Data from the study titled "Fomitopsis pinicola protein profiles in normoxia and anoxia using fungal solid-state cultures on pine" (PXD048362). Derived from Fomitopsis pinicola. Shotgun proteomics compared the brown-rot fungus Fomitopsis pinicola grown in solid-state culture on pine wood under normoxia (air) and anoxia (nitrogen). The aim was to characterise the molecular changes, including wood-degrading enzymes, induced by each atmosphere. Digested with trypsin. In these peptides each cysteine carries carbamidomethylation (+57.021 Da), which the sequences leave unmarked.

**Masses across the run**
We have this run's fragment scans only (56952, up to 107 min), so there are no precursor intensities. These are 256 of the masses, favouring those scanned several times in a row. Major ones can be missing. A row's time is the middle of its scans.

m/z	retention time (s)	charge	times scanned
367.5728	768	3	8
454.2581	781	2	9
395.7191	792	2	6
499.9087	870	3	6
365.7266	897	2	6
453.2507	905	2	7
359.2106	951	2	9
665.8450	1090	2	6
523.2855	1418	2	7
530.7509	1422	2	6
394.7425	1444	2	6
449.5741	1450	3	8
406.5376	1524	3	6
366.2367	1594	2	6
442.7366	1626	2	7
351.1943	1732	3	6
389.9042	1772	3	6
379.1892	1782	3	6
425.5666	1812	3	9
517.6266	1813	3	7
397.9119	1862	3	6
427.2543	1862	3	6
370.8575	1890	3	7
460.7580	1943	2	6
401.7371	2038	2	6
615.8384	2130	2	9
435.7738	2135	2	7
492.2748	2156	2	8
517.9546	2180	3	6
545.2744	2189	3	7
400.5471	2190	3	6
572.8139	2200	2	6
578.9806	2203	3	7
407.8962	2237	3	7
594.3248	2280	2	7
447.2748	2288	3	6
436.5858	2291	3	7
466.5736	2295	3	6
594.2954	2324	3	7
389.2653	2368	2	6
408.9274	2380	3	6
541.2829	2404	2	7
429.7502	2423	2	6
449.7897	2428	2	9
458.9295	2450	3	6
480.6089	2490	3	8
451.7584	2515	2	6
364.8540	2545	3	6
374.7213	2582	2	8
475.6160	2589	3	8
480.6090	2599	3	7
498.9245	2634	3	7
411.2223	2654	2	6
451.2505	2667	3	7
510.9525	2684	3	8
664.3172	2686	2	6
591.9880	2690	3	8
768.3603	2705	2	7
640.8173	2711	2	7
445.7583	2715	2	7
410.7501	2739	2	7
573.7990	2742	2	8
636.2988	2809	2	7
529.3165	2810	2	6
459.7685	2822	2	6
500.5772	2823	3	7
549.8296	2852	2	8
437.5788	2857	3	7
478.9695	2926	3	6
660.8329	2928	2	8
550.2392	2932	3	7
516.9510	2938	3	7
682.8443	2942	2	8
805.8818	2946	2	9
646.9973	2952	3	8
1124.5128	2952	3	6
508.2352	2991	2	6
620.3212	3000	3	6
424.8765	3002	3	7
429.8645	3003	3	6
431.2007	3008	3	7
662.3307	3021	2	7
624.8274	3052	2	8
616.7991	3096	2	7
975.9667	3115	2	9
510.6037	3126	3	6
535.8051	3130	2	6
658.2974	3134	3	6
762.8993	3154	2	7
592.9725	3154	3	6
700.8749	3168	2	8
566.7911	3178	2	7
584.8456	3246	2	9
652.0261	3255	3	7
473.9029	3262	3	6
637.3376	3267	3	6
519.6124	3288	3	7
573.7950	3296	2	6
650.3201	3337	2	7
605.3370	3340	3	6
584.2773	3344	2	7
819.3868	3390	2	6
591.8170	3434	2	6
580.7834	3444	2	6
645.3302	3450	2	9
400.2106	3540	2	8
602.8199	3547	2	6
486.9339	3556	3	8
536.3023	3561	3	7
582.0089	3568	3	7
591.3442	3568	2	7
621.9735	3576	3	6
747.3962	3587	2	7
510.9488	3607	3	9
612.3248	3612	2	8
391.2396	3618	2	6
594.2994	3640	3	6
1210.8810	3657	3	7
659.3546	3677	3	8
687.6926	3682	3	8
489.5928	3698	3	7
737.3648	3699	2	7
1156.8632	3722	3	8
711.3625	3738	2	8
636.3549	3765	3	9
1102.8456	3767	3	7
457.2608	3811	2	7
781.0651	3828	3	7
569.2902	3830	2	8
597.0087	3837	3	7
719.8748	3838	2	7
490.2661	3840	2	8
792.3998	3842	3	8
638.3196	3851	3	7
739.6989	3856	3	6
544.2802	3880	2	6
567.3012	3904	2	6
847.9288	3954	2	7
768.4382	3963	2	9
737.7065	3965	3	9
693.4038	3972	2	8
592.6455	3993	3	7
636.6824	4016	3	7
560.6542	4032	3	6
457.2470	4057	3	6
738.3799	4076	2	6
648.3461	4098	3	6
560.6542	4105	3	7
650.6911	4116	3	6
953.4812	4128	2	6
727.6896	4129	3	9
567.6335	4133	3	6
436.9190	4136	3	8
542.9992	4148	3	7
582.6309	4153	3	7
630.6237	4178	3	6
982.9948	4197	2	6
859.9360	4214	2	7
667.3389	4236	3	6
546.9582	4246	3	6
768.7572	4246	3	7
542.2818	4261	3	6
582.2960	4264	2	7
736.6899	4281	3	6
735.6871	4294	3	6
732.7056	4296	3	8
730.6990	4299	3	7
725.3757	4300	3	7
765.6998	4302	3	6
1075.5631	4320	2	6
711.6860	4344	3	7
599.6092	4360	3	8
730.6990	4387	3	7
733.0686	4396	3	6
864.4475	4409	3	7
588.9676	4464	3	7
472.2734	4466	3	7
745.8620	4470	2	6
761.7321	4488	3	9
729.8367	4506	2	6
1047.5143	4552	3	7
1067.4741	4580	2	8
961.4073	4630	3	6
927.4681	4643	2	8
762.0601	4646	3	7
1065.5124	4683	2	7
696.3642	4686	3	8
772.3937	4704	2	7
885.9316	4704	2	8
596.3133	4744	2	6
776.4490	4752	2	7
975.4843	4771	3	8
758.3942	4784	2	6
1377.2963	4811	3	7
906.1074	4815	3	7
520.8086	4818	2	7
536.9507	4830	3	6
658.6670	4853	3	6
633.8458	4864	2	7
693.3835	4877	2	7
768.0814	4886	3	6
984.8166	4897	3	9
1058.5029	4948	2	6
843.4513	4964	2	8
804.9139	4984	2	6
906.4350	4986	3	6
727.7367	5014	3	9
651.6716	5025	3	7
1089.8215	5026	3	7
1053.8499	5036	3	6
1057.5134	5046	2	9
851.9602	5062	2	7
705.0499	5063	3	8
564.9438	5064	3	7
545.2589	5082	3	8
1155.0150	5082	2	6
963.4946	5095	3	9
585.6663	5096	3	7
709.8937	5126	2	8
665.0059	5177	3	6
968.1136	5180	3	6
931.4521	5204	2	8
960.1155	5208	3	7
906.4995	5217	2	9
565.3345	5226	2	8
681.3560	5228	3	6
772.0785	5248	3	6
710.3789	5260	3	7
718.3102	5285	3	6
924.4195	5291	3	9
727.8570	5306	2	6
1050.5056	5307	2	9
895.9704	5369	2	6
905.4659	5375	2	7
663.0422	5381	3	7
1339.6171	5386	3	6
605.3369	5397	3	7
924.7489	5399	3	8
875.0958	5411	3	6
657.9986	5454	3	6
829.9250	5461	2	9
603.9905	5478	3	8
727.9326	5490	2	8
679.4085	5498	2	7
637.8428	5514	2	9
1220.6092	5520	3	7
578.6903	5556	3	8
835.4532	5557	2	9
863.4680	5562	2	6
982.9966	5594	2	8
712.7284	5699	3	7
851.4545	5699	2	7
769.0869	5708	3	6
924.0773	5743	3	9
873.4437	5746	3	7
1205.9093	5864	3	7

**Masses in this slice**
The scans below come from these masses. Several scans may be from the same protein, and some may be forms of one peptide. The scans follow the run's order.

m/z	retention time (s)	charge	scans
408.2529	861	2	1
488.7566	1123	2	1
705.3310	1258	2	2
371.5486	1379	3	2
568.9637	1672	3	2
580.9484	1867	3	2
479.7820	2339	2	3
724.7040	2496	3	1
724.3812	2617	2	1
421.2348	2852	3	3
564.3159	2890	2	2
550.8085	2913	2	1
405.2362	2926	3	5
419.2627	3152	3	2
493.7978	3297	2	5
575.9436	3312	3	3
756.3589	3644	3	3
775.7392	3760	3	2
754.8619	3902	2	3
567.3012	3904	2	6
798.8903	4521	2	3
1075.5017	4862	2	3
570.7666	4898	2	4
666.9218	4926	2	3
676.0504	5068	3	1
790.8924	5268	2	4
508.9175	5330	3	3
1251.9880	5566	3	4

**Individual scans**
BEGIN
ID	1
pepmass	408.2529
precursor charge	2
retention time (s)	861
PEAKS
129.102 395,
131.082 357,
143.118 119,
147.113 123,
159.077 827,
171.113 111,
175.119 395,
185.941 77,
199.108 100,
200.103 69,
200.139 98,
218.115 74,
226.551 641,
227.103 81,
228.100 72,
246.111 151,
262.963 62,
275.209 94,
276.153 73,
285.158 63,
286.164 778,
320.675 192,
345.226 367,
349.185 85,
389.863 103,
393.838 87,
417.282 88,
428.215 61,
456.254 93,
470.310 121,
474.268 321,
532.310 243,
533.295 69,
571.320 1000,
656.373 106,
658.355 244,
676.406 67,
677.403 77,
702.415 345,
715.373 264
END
What each peak is:
mz,ion
147.113,y1
275.209,y2
417.282,y4
532.310,y5
702.415,y7
171.113,b2
129.102,y1-H2O
143.118,a2
Likeliest peptide: LGIDAAKK, probability 90%
Protein: Pyruvate carboxylase (FOMPIDRAFT_1023509, S8FHS0, Fomitopsis schrenkii)

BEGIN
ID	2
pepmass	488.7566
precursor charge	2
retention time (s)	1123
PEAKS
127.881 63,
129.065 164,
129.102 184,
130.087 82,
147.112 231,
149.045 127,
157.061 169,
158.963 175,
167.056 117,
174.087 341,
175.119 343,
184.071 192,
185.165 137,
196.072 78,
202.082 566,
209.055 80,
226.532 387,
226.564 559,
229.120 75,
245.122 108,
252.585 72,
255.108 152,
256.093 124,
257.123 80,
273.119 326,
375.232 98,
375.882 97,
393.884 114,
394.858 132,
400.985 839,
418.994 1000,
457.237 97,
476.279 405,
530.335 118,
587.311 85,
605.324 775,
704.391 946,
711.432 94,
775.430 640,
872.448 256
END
What each peak is:
mz,ion
175.119,y1
375.232,y3
476.279,y4
605.324,y5
704.391,y6
775.430,y7
202.082,b2
273.119,b3
587.311,y5-H2O
184.071,b2-H2O
255.108,b3-H2O
256.093,b3-NH3
174.087,a2
245.122,a3
229.120,VE internal
Likeliest peptide: NSAVETISR, probability 99%
Protein: Pyruvate carboxylase (FOMPIDRAFT_1023509, S8FHS0, Fomitopsis schrenkii)

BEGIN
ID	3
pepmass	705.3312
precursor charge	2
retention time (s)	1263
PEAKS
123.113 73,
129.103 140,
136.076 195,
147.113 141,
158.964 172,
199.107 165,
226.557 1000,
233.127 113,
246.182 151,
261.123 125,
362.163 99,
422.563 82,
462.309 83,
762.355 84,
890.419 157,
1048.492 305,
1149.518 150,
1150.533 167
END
What each peak is:
mz,ion
147.113,y1
246.182,y2
890.419,y9
1048.492,y11
261.123,b2
129.103,y1-H2O
233.127,a2
199.107,PT internal
136.076,imm Y
Likeliest peptide: YPTSAGANAESDVK, probability 90%
Protein: tyrosinase (FOMPIDRAFT_33295, S8EQQ2, Fomitopsis schrenkii)

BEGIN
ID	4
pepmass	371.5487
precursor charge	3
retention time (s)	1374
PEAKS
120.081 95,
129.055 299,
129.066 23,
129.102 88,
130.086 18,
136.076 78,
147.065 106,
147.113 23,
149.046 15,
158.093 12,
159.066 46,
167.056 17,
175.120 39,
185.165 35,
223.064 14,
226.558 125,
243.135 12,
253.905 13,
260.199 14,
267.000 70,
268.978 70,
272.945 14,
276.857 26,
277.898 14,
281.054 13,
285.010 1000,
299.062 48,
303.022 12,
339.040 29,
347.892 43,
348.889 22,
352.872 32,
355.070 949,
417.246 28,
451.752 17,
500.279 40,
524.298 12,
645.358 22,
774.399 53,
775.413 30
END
What each peak is:
mz,ion
175.120,y1
417.246,y3
645.358,y5
774.399,y6
451.752,y7++
500.279,y8++
158.093,y1-NH3
Likeliest peptide: LPKEEVLER, probability 90%
Protein: Pyruvate carboxylase (FOMPIDRAFT_1023509, S8FHS0, Fomitopsis schrenkii)

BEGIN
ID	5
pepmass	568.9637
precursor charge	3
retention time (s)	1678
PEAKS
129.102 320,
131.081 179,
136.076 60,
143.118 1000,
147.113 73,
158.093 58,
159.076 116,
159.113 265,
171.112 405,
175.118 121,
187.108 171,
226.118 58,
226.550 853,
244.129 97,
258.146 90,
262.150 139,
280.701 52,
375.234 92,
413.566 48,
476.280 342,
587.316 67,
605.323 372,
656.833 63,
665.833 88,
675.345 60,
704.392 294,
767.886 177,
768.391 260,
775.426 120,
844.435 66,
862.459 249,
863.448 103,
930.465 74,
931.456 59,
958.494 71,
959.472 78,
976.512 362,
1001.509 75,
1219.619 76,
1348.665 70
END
Against scan 2, the neutral mass is about 728.37 Da heavier. The peaks in common include that scan's y1, y3, y4, y5, y6 and y7. Moved by the same mass: scan 2's b2 to 930.465 (b9 here).
What each peak is:
mz,ion
175.118,y1
262.150,y2
375.234,y3
476.280,y4
605.323,y5
704.392,y6
775.426,y7
862.459,y8
976.512,y9
1219.619,y11
1348.665,y12
767.886,y14++
171.112,b2
258.146,b3
930.465,b9
665.833,b13++
158.093,y1-NH3
587.316,y5-H2O
958.494,y9-H2O
959.472,y9-NH3
143.118,a2
131.081,SA-CO internal
159.076,SA internal
159.113,VS-CO internal
187.108,VS internal
244.129,DK internal
768.391,y14++ isotope
Likeliest peptide: AVSVEDKNSAVETISR, probability 99%
Protein: Pyruvate carboxylase (FOMPIDRAFT_1023509, S8FHS0, Fomitopsis schrenkii)

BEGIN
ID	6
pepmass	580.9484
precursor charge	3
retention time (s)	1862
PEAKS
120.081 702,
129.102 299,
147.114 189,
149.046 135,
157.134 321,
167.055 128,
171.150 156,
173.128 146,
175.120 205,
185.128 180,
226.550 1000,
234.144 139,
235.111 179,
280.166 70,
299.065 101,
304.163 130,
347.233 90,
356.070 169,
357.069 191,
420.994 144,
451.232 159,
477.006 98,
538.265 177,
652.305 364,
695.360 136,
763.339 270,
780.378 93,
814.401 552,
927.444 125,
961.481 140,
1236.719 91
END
What each peak is:
mz,ion
175.120,y1
304.163,y2
451.232,y3
538.265,y4
652.305,y5
780.378,y6
927.444,y7
814.401,b7
961.481,b8
763.339,y6-NH3
171.150,a2
235.111,SF internal
120.081,imm F
Likeliest peptide: VVREQSDFQNSFER, probability 99%
Protein: Pyruvate carboxylase (FOMPIDRAFT_1023509, S8FHS0, Fomitopsis schrenkii)

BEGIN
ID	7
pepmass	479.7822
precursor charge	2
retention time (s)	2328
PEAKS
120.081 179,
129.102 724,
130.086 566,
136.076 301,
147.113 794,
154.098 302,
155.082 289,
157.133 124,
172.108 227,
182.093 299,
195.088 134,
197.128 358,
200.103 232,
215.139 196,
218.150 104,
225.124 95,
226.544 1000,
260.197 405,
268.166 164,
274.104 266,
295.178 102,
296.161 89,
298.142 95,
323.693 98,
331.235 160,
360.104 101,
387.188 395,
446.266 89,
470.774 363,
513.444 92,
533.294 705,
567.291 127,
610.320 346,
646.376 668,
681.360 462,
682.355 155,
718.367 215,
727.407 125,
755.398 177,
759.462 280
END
What each peak is:
mz,ion
147.113,y1
260.197,y2
331.235,y3
446.266,y4
533.294,y5
646.376,y6
323.693,y6++
759.462,y7
200.103,b2
129.102,y1-H2O
130.086,y1-NH3
182.093,b2-H2O
295.178,b3-H2O
296.161,b3-NH3
610.320,b6-H2O
681.360,b7-H2O
172.108,a2
470.774,p-H2O++
274.104,SDA internal
387.188,LSDA internal
Likeliest peptide: QAILSDAIK, probability 99%
Protein: Pyruvate carboxylase (FOMPIDRAFT_1023509, S8FHS0, Fomitopsis schrenkii)

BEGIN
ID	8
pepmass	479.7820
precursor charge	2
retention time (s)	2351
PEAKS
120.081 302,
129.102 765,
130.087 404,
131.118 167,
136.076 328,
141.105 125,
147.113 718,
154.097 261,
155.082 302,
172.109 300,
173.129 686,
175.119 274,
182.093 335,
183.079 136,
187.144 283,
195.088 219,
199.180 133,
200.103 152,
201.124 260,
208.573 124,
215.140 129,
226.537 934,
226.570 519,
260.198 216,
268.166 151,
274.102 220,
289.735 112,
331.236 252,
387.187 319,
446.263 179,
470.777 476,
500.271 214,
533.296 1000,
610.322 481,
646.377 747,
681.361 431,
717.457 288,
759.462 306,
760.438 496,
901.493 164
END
The same precursor as scan 7 and at about the same time. Shared peaks include scan 7's b2, y1, y2, y3, y4, y5, y6 and y7.
What each peak is:
mz,ion
147.113,y1
260.198,y2
331.236,y3
446.263,y4
533.296,y5
646.377,y6
759.462,y7
200.103,b2
129.102,y1-H2O
130.087,y1-NH3
182.093,b2-H2O
183.079,b2-NH3
610.322,b6-H2O
681.361,b7-H2O
172.109,a2
470.777,p-H2O++
173.129,LS-CO internal
201.124,LS internal
274.102,SDA internal
387.187,LSDA internal
Likeliest peptide: QAILSDAIK, probability 99%
Protein: Pyruvate carboxylase (FOMPIDRAFT_1023509, S8FHS0, Fomitopsis schrenkii)

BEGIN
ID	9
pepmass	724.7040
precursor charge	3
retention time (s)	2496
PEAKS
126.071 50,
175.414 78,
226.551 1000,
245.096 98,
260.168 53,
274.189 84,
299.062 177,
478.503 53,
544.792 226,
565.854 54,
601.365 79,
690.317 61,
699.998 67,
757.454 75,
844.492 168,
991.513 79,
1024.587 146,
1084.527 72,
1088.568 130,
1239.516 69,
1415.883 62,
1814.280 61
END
What each peak is:
mz,ion
274.189,y2
601.365,y5
757.454,y7
844.492,y8
991.513,y9
1088.568,y10
544.792,y10++
1084.527,b12
Likeliest peptide: EKATADPGSVGAPM(ox)SGVVVEVR, probability 90%
Protein: Pyruvate carboxylase (FOMPIDRAFT_1023509, S8FHS0, Fomitopsis schrenkii)

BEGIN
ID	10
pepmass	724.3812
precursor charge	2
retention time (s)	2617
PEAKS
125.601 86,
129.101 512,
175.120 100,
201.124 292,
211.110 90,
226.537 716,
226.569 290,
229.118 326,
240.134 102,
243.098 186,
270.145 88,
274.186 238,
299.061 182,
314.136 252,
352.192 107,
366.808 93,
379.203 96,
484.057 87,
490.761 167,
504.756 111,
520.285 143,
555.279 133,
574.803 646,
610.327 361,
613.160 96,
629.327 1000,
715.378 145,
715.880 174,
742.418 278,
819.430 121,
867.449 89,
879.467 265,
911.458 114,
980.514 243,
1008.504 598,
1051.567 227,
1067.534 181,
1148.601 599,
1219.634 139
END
What each peak is:
mz,ion
175.120,y1
274.186,y2
629.327,y5
742.418,y6
879.467,y7
980.514,y8
490.761,y8++
1051.567,y9
1148.601,y10
574.803,y10++
1219.634,y11
610.327,y11++
229.118,b2
819.430,b8
211.110,b2-H2O
379.203,b4-H2O
201.124,a2
715.378,p-H2O++
715.880,p-NH3++
240.134,APA internal
270.145,PAT internal
520.285,PATHL internal
Likeliest peptide: EVAPATHLPEEVR, probability 99%
Protein: Pyruvate carboxylase (FOMPIDRAFT_1023509, S8FHS0, Fomitopsis schrenkii)

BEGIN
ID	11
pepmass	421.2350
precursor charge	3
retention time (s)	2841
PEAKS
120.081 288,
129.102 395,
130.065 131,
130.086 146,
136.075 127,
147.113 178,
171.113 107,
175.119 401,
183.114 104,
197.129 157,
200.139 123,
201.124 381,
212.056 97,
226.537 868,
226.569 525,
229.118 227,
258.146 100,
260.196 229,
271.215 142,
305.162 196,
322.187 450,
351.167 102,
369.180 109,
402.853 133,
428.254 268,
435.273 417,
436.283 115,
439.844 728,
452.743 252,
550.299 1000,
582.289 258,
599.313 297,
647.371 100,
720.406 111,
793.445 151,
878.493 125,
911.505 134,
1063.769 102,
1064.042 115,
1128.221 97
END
What each peak is:
mz,ion
175.119,y1
322.187,y2
435.273,y3
550.299,y4
720.406,y6
200.139,b2
428.254,b4
599.313,b6
305.162,y2-NH3
183.114,b2-NH3
582.289,b6-NH3
271.215,a3
171.113,AV internal
201.124,VE-CO internal
229.118,VE internal
120.081,imm F
Likeliest peptide: KAVENGLDIFR, probability 99%
Protein: Pyruvate carboxylase (FOMPIDRAFT_1023509, S8FHS0, Fomitopsis schrenkii)

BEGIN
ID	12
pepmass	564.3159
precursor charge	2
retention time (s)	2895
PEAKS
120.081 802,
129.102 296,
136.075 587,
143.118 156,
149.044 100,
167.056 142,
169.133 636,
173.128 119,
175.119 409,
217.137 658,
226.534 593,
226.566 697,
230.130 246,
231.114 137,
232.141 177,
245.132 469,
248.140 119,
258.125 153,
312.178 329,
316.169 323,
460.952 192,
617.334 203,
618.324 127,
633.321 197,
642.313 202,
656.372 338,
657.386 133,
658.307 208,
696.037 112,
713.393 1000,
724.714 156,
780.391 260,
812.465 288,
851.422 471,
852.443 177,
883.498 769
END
What each peak is:
mz,ion
175.119,y1
232.141,y2
656.372,y6
713.393,y7
812.465,y8
883.498,y9
245.132,b2
316.169,b3
217.137,a2
Likeliest peptide: LMAVGPVVEGR, probability 99%
Protein: Pyruvate carboxylase (FOMPIDRAFT_1023509, S8FHS0, Fomitopsis schrenkii)

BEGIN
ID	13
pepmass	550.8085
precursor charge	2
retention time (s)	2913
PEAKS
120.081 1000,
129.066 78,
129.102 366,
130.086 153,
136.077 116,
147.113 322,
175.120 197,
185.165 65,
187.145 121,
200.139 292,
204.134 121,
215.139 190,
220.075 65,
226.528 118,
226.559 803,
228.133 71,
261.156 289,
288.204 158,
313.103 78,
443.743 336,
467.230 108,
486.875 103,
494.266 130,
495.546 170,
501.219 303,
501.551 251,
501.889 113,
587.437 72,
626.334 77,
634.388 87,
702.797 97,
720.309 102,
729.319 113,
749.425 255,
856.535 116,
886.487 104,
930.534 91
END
What each peak is:
mz,ion
147.113,y1
204.134,y2
261.156,y3
634.388,y6
749.425,y7
886.487,y8
443.743,y8++
494.266,y9++
215.139,b2
467.230,b4
129.102,y1-H2O
130.086,y1-NH3
187.145,a2
228.133,IGG internal
120.081,imm F
Likeliest peptide: LTHDIFIGGK, probability 99%
Protein: Pyruvate carboxylase (FOMPIDRAFT_1023509, S8FHS0, Fomitopsis schrenkii)

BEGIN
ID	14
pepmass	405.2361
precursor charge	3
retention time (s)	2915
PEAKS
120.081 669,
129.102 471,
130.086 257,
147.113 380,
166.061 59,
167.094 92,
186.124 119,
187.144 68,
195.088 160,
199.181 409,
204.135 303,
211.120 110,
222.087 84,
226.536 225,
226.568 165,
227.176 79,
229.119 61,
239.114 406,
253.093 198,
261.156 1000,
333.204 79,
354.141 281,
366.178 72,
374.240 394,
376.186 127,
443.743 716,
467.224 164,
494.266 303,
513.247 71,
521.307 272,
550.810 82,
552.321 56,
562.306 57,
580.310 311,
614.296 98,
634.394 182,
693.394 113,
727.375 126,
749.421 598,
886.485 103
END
Compared with scan 13, the neutral mass is about 113.08 Da heavier. Shared peaks include scan 13's y1, y2, y3, y6, y7, y8, y8++ and y9++. Moved by the same mass: that scan's b4 to 580.310 (b5 here).
What each peak is:
mz,ion
147.113,y1
204.135,y2
261.156,y3
374.240,y4
521.307,y5
634.394,y6
749.421,y7
886.485,y8
443.743,y8++
494.266,y9++
550.810,y10++
227.176,b2
580.310,b5
693.394,b6
129.102,y1-H2O
130.086,y1-NH3
186.124,y2-H2O
199.181,a2
211.120,TH-CO internal
229.119,DI internal
239.114,TH internal
253.093,HD internal
354.141,THD internal
366.178,HDI internal
376.186,DIF internal
467.224,LTHD internal
513.247,HDIF internal
120.081,imm F
Likeliest peptide: LLTHDIFIGGK, probability 99%
Protein: Pyruvate carboxylase (FOMPIDRAFT_1023509, S8FHS0, Fomitopsis schrenkii)

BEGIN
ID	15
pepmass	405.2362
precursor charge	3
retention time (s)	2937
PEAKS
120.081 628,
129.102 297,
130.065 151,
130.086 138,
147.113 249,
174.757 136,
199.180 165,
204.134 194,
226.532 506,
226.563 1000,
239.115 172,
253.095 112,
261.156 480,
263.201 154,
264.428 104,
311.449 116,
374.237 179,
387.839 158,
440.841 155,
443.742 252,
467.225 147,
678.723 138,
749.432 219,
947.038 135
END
The same precursor as scan 14 and at about the same time. Shared peaks include scan 14's y1, y2, y3, y4 and y8++.
What each peak is:
mz,ion
147.113,y1
204.134,y2
261.156,y3
374.237,y4
443.742,y8++
129.102,y1-H2O
130.086,y1-NH3
199.180,a2
239.115,TH internal
253.095,HD internal
467.225,LTHD internal
120.081,imm F
Likeliest peptide: LLTHDIFIGGK, probability 99%
Protein: Pyruvate carboxylase (FOMPIDRAFT_1023509, S8FHS0, Fomitopsis schrenkii)

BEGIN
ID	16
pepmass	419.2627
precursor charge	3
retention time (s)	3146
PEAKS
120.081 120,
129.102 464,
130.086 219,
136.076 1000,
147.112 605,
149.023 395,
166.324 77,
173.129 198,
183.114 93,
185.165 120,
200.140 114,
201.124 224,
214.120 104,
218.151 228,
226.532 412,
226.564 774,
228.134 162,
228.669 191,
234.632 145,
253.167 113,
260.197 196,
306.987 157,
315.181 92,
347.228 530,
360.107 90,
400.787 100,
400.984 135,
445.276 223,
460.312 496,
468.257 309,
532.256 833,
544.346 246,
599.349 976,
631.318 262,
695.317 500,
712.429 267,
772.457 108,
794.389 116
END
What each peak is:
mz,ion
147.112,y1
218.151,y2
445.276,y4
544.346,y5
772.457,y7
599.349,b5
712.429,b6
129.102,y1-H2O
130.086,y1-NH3
200.140,y2-H2O
201.124,y2-NH3
253.167,b2-NH3
Likeliest peptide: LRTIDIVNIAK, probability 99%
Protein: Pyruvate carboxylase (FOMPIDRAFT_1023509, S8FHS0, Fomitopsis schrenkii)
Probably co-isolated: M(ox)RLDYVLSLK, charge 3, m/z 418.57; its peaks: y2 260.197, y3 347.228, y4 460.312, b4 532.256, b5 695.317, b6 794.389

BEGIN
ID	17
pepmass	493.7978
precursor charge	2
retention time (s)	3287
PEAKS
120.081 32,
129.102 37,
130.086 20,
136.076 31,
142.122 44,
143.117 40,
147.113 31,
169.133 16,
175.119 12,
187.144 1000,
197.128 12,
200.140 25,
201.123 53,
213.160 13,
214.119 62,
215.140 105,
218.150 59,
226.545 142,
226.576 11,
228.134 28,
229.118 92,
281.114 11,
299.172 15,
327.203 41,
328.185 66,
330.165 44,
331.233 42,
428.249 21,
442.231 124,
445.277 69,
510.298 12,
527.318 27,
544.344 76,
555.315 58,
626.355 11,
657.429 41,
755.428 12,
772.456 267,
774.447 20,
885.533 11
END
Against scan 16, the neutral mass is about 269.19 Da lighter. The peaks in common include scan 16's y1, y2, y4, y5 and y7. Moved by the same mass: that scan's b5 to 330.165 (b3 here).
What each peak is:
mz,ion
147.113,y1
218.150,y2
331.233,y3
445.277,y4
544.344,y5
657.429,y6
772.456,y7
885.533,y8
215.140,b2
330.165,b3
129.102,y1-H2O
130.086,y1-NH3
200.140,y2-H2O
201.123,y2-NH3
428.249,y4-NH3
527.318,y5-NH3
755.428,y7-NH3
197.128,b2-H2O
187.144,a2
213.160,IV internal
214.119,VN internal
228.134,NI internal
229.118,ID internal
299.172,NIA internal
327.203,IVN internal
328.185,DIV internal
442.231,DIVN internal
Likeliest peptide: TIDIVNIAK, probability 99%
Protein: Pyruvate carboxylase (FOMPIDRAFT_1023509, S8FHS0, Fomitopsis schrenkii)

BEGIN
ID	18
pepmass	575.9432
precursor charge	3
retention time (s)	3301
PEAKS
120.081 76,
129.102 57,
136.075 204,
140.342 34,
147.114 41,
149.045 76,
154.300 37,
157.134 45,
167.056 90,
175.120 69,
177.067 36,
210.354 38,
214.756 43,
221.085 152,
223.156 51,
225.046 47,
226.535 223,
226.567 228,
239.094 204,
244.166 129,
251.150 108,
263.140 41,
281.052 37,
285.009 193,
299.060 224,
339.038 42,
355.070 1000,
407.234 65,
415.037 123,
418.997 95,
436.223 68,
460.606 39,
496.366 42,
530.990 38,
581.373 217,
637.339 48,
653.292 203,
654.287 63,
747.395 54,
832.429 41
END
What each peak is:
mz,ion
147.114,y1
244.166,y2
407.234,y3
637.339,y5
251.150,b2
653.292,b6
129.102,y1-H2O
223.156,a2
136.075,imm Y
Likeliest peptide: HITDADVSSYVMYPK, probability 90%
Protein: Pyruvate carboxylase (FOMPIDRAFT_1023509, S8FHS0, Fomitopsis schrenkii)

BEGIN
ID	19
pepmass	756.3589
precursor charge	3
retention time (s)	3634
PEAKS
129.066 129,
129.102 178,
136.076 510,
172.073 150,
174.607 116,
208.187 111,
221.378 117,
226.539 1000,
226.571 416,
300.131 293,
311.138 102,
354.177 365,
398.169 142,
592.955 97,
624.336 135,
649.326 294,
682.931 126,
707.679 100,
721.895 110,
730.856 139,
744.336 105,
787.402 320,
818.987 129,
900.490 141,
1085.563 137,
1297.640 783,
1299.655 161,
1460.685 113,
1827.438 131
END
What each peak is:
mz,ion
624.336,y5
787.402,y6
900.490,y7
1085.563,y9
1297.640,y11
649.326,y11++
730.856,y12++
129.066,b2
300.131,b4
129.102,y1-H2O
172.073,NG internal
398.169,PDNA internal
136.076,imm Y
Likeliest peptide: GANGVGYTSYPDNAIYDFSKK, probability 90%
Protein: Pyruvate carboxylase (FOMPIDRAFT_1023509, S8FHS0, Fomitopsis schrenkii)

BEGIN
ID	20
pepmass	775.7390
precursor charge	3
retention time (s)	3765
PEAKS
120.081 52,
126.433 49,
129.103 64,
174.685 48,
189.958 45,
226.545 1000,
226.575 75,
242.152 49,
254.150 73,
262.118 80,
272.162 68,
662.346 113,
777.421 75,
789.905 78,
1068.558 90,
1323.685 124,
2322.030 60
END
What each peak is:
mz,ion
1068.558,y9
1323.685,y12
662.346,y12++
789.905,y15++
272.162,b3
254.150,b3-H2O
120.081,imm F
Likeliest peptide: LASIFAGSPSAPGTPVHSIQTMR, probability 60%; else something unlisted, probability 40%
Protein: Pyruvate carboxylase (FOMPIDRAFT_1023509, S8FHS0, Fomitopsis schrenkii), if the peptide is right

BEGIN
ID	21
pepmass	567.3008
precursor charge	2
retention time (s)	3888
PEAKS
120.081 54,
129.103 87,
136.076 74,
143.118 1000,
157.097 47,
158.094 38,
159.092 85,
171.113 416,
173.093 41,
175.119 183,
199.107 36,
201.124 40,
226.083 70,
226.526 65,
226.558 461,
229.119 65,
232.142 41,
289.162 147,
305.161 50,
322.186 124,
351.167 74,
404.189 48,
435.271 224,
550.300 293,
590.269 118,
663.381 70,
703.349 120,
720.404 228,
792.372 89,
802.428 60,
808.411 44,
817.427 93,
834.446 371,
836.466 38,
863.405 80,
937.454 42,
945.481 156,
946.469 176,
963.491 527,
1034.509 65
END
Compared with scan 11, the neutral mass is about 128.10 Da lighter. Recurring here: that scan's y1, y2, y3, y4 and y6.
What each peak is:
mz,ion
175.119,y1
322.186,y2
435.271,y3
550.300,y4
663.381,y5
720.404,y6
834.446,y7
963.491,y8
171.113,b2
158.094,y1-NH3
305.161,y2-NH3
817.427,y7-NH3
945.481,y8-H2O
946.469,y8-NH3
143.118,a2
201.124,VE-CO internal
229.119,VE internal
120.081,imm F
Likeliest peptide: AVENGLDIFR, probability 99%
Protein: Pyruvate carboxylase (FOMPIDRAFT_1023509, S8FHS0, Fomitopsis schrenkii)

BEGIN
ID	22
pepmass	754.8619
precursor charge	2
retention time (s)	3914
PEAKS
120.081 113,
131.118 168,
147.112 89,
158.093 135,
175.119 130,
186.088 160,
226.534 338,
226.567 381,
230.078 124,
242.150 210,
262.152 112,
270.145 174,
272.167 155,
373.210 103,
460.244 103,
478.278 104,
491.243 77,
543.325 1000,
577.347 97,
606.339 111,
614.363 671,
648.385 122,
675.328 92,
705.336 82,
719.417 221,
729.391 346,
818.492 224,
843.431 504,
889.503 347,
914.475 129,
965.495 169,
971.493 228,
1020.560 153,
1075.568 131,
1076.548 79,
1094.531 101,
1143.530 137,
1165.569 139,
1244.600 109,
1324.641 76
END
What each peak is:
mz,ion
175.119,y1
491.243,y4
705.336,y6
965.495,y8
1094.531,y9
1165.569,y10
186.088,b2
158.093,a2
120.081,imm F
Likeliest peptide: NAGTAEFLVDQMGR, probability 90%
Protein: Pyruvate carboxylase (FOMPIDRAFT_1023509, S8FHS0, Fomitopsis schrenkii)
Probably co-isolated: LQGLGHLVAMTGDGANDAPALSR, charge 3, m/z 755.39; its peaks: b2 242.150, y2 262.152, y5 543.325, b6 606.339, y6 614.363, b7 719.417, y7 729.391, b8 818.492, y8 843.431, y9 914.475, y10 971.493

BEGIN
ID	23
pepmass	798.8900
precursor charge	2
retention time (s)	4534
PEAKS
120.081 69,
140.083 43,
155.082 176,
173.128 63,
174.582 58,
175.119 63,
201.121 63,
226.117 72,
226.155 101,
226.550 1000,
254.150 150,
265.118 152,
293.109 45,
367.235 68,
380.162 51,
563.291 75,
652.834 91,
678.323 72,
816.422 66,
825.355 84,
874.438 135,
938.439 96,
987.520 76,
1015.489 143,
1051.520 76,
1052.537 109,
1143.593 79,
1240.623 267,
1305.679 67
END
What each peak is:
mz,ion
175.119,y1
563.291,y4
678.323,y5
825.355,y6
938.439,y7
1051.520,y8
652.834,y11++
293.109,b2
874.438,y7-CH4SO
987.520,y8-CH4SO
265.118,a2
254.150,PGV internal
367.235,PGVL internal
Likeliest peptide: EYPGVLIM(ox)DTTWR, probability 99%
Protein: Pyruvate carboxylase (FOMPIDRAFT_1023509, S8FHS0, Fomitopsis schrenkii)

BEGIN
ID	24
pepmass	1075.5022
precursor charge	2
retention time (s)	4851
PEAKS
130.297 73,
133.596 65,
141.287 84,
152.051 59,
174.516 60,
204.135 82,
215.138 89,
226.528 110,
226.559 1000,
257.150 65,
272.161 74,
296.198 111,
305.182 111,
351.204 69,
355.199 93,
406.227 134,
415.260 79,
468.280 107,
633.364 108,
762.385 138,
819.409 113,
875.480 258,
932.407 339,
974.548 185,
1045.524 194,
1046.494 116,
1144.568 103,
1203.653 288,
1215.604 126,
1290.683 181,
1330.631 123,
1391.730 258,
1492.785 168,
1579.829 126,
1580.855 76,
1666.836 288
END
What each peak is:
mz,ion
932.407,y7
1144.568,y9
1215.604,y10
1330.631,y11
819.409,y14++
Likeliest peptide: EDPNGPPLDAVLPCEQGWR, probability 90%
Protein: Pyruvate carboxylase (FOMPIDRAFT_1023509, S8FHS0, Fomitopsis schrenkii)

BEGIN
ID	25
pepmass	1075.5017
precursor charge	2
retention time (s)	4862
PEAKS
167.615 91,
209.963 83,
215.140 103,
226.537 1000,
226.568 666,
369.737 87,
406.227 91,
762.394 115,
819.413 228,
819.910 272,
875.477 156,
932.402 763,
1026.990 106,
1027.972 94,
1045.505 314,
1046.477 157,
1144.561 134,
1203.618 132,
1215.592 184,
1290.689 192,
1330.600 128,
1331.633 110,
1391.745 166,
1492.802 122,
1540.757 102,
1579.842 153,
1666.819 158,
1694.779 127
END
The same precursor as scan 24 and at about the same time. Shared peaks include scan 24's y7, y9, y10 and y14++.
What each peak is:
mz,ion
932.402,y7
1045.505,y8
1144.561,y9
1215.592,y10
1330.600,y11
1540.757,y13
819.413,y14++
819.910,y14++ isotope
Likeliest peptide: EDPNGPPLDAVLPCEQGWR, probability 90%
Protein: Pyruvate carboxylase (FOMPIDRAFT_1023509, S8FHS0, Fomitopsis schrenkii)

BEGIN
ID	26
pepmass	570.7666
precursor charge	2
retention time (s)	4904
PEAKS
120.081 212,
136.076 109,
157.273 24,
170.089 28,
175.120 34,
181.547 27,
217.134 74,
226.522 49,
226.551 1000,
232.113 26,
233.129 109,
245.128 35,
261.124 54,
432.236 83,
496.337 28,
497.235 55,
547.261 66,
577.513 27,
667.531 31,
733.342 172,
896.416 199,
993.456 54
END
What each peak is:
mz,ion
175.120,y1
432.236,y3
547.261,y4
733.342,y5
896.416,y6
993.456,y7
497.235,y7++
245.128,b2
217.134,a2
233.129,PY-CO internal
261.124,PY internal
120.081,imm F
136.076,imm Y
Likeliest peptide: FPYWDWAR, probability 99%
Protein: tyrosinase (FOMPIDRAFT_33295, S8EQQ2, Fomitopsis schrenkii)

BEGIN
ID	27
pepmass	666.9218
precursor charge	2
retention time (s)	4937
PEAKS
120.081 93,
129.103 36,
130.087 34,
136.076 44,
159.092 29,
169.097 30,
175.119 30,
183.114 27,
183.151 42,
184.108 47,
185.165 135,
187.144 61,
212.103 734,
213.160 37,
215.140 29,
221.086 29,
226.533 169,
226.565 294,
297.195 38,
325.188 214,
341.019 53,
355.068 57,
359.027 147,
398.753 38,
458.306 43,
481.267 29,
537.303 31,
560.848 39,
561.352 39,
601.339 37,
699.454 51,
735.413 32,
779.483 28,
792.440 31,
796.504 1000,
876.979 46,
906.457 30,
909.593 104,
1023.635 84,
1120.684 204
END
What each peak is:
mz,ion
175.119,y1
458.306,y4
699.454,y6
796.504,y7
398.753,y7++
909.593,y8
1023.635,y9
1120.684,y10
560.848,y10++
213.160,b2
779.483,y7-NH3
185.165,a2
184.108,PN-CO internal
212.103,PN internal
325.188,PNI internal
561.352,y10++ isotope
Likeliest peptide: LVPNIPLQALVR, probability 99%
Protein: Pyruvate carboxylase (FOMPIDRAFT_1023509, S8FHS0, Fomitopsis schrenkii)

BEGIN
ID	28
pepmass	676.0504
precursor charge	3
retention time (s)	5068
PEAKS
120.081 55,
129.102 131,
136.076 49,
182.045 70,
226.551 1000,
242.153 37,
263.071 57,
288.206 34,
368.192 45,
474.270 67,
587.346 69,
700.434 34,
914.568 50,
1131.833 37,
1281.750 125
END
What each peak is:
mz,ion
288.206,y2
474.270,y4
587.346,y5
700.434,y6
914.568,y8
1281.750,y12
263.071,b2
368.192,PQAA internal
Likeliest peptide: DM(ox)AGLLKPQAATLLIGEIR, probability 90%
Protein: Pyruvate carboxylase (FOMPIDRAFT_1023509, S8FHS0, Fomitopsis schrenkii)

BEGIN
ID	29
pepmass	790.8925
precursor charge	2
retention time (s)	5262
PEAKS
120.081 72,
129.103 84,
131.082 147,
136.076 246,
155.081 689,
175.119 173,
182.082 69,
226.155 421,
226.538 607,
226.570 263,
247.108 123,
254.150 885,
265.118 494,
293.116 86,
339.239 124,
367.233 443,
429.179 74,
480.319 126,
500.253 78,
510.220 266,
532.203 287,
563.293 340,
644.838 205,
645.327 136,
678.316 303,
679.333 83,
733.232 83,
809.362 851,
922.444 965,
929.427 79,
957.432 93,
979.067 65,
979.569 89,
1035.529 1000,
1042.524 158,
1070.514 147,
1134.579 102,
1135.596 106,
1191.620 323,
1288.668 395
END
Against scan 23, this peptide measures about 15.99 Da lighter. Recurring here: that scan's b2, y1, y4 and y5. Moved by the same mass, divided by the ion's charge: that scan's y6 to 809.362, y7 to 922.444, y8 to 1035.529, y11++ to 644.838.
What each peak is:
mz,ion
175.119,y1
563.293,y4
678.316,y5
809.362,y6
922.444,y7
1035.529,y8
1191.620,y10
1288.668,y11
644.838,y11++
293.116,b2
429.179,b4-H2O
265.118,a2
155.081,PG internal
254.150,PGV internal
367.233,PGVL internal
480.319,PGVLI internal
136.076,imm Y
Likeliest peptide: EYPGVLIMDTTWR, probability 99%
Protein: Pyruvate carboxylase (FOMPIDRAFT_1023509, S8FHS0, Fomitopsis schrenkii)

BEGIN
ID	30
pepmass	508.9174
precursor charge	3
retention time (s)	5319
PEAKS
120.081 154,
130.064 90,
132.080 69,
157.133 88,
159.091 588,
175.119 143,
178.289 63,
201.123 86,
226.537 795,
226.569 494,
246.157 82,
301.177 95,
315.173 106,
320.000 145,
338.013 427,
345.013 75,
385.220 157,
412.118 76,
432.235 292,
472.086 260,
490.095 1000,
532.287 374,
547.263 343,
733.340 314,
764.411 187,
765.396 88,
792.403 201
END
Compared with scan 26, the neutral mass is about 384.21 Da heavier. The peaks in common include scan 26's y1, y3, y4 and y5.
What each peak is:
mz,ion
175.119,y1
246.157,y2
432.235,y3
547.263,y4
733.340,y5
385.220,b3
532.287,b4
315.173,b5++
792.403,b6
201.123,a2
764.411,a6
120.081,imm F
159.091,imm W
Likeliest peptide: DLRFPYWDWAR, probability 99%
Protein: tyrosinase (FOMPIDRAFT_33295, S8EQQ2, Fomitopsis schrenkii)

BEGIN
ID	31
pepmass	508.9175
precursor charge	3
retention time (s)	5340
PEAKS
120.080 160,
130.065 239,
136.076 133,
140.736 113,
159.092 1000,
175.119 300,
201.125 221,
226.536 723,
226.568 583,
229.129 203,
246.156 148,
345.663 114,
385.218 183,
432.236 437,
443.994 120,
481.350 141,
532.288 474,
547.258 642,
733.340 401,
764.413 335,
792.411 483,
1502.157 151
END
The same precursor as scan 30 and at about the same time. Recurring here: scan 30's b3, b4, b6, y1, y2, y3, y4 and y5.
What each peak is:
mz,ion
175.119,y1
246.156,y2
432.236,y3
547.258,y4
733.340,y5
385.218,b3
532.288,b4
792.411,b6
229.129,y2-NH3
201.125,a2
764.413,a6
120.080,imm F
136.076,imm Y
159.092,imm W
Likeliest peptide: DLRFPYWDWAR, probability 99%
Protein: tyrosinase (FOMPIDRAFT_33295, S8EQQ2, Fomitopsis schrenkii)

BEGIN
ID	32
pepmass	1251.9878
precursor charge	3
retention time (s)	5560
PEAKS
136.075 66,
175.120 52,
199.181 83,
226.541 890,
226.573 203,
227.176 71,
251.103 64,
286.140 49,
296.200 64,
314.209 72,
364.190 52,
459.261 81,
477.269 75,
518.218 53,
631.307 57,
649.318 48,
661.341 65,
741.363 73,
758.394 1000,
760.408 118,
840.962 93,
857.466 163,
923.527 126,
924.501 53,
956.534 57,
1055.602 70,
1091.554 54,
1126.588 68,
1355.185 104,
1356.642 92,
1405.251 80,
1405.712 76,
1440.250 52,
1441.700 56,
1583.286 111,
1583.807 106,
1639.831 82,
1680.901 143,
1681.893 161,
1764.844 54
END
What each peak is:
mz,ion
175.120,y1
661.341,y5
758.394,y6
857.466,y7
956.534,y8
1055.602,y9
1680.901,y15
840.962,y15++
1355.185,y26++
1440.250,y28++
227.176,b2
314.209,b3
477.269,b4
741.363,y6-NH3
296.200,b3-H2O
459.261,b4-H2O
199.181,a2
251.103,SY internal
286.140,LGD internal
364.190,LSY internal
136.075,imm Y
1681.893,y15 isotope
Likeliest peptide: LLSYLGDLAVNGSSIAGQQGEPGLKDDVVVPPFQNR, probability 90%
Protein: Pyruvate carboxylase (FOMPIDRAFT_1023509, S8FHS0, Fomitopsis schrenkii)

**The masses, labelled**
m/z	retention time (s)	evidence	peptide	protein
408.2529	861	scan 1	LGIDAAKK	Pyruvate carboxylase (S8FHS0)
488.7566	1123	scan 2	NSAVETISR	Pyruvate carboxylase (S8FHS0)
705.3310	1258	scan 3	YPTSAGANAESDVK	tyrosinase (S8EQQ2)
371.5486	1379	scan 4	LPKEEVLER	Pyruvate carboxylase (S8FHS0)
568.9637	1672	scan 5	AVSVEDKNSAVETISR	Pyruvate carboxylase (S8FHS0)
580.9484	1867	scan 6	VVREQSDFQNSFER	Pyruvate carboxylase (S8FHS0)
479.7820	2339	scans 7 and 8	QAILSDAIK	Pyruvate carboxylase (S8FHS0)
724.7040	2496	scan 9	EKATADPGSVGAPM(ox)SGVVVEVR	Pyruvate carboxylase (S8FHS0)
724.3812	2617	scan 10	EVAPATHLPEEVR	Pyruvate carboxylase (S8FHS0)
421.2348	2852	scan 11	KAVENGLDIFR	Pyruvate carboxylase (S8FHS0)
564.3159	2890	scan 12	LMAVGPVVEGR	Pyruvate carboxylase (S8FHS0)
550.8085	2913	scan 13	LTHDIFIGGK	Pyruvate carboxylase (S8FHS0)
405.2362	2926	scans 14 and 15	LLTHDIFIGGK	Pyruvate carboxylase (S8FHS0)
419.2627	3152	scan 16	LRTIDIVNIAK	Pyruvate carboxylase (S8FHS0)
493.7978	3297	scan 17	TIDIVNIAK	Pyruvate carboxylase (S8FHS0)
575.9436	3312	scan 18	HITDADVSSYVMYPK	Pyruvate carboxylase (S8FHS0)
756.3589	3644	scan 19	GANGVGYTSYPDNAIYDFSKK	Pyruvate carboxylase (S8FHS0)
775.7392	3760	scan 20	LASIFAGSPSAPGTPVHSIQTMR (uncertain)	Pyruvate carboxylase (S8FHS0), if the peptide is right
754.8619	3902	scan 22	NAGTAEFLVDQMGR	Pyruvate carboxylase (S8FHS0)
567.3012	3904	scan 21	AVENGLDIFR	Pyruvate carboxylase (S8FHS0)
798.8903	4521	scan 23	EYPGVLIM(ox)DTTWR	Pyruvate carboxylase (S8FHS0)
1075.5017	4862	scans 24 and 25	EDPNGPPLDAVLPCEQGWR	Pyruvate carboxylase (S8FHS0)
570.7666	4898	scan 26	FPYWDWAR	tyrosinase (S8EQQ2)
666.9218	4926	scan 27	LVPNIPLQALVR	Pyruvate carboxylase (S8FHS0)
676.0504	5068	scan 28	DM(ox)AGLLKPQAATLLIGEIR	Pyruvate carboxylase (S8FHS0)
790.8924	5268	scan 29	EYPGVLIMDTTWR	Pyruvate carboxylase (S8FHS0)
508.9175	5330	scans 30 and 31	DLRFPYWDWAR	tyrosinase (S8EQQ2)
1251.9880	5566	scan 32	LLSYLGDLAVNGSSIAGQQGEPGLKDDVVVPPFQNR	Pyruvate carboxylase (S8FHS0)

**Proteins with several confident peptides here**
- Scans 1, 2, 4, 5, 6, 7, 8, 9, 10, 11, 12, 13, 14, 15, 16, 17, 18, 19, 21, 22, 23, 24, 25, 27, 28, 29 and 32: 23 peptides of Pyruvate carboxylase (FOMPIDRAFT_1023509, S8FHS0, Fomitopsis schrenkii). These scans cover residues 217-230, 287-308, 317-330, 476-486, 511-565, 582-594, 605-615, 656-698, 711-718, 765-783, 947-955, 1022-1036, 1083-1093 and 1108-1145 of its 1200 residues. Scan 20 may belong here too.
- Scans 3, 26, 30 and 31: 3 peptides of tyrosinase (FOMPIDRAFT_33295, S8EQQ2, Fomitopsis schrenkii). These scans cover residues 132-142 and 206-219 of its 475 residues.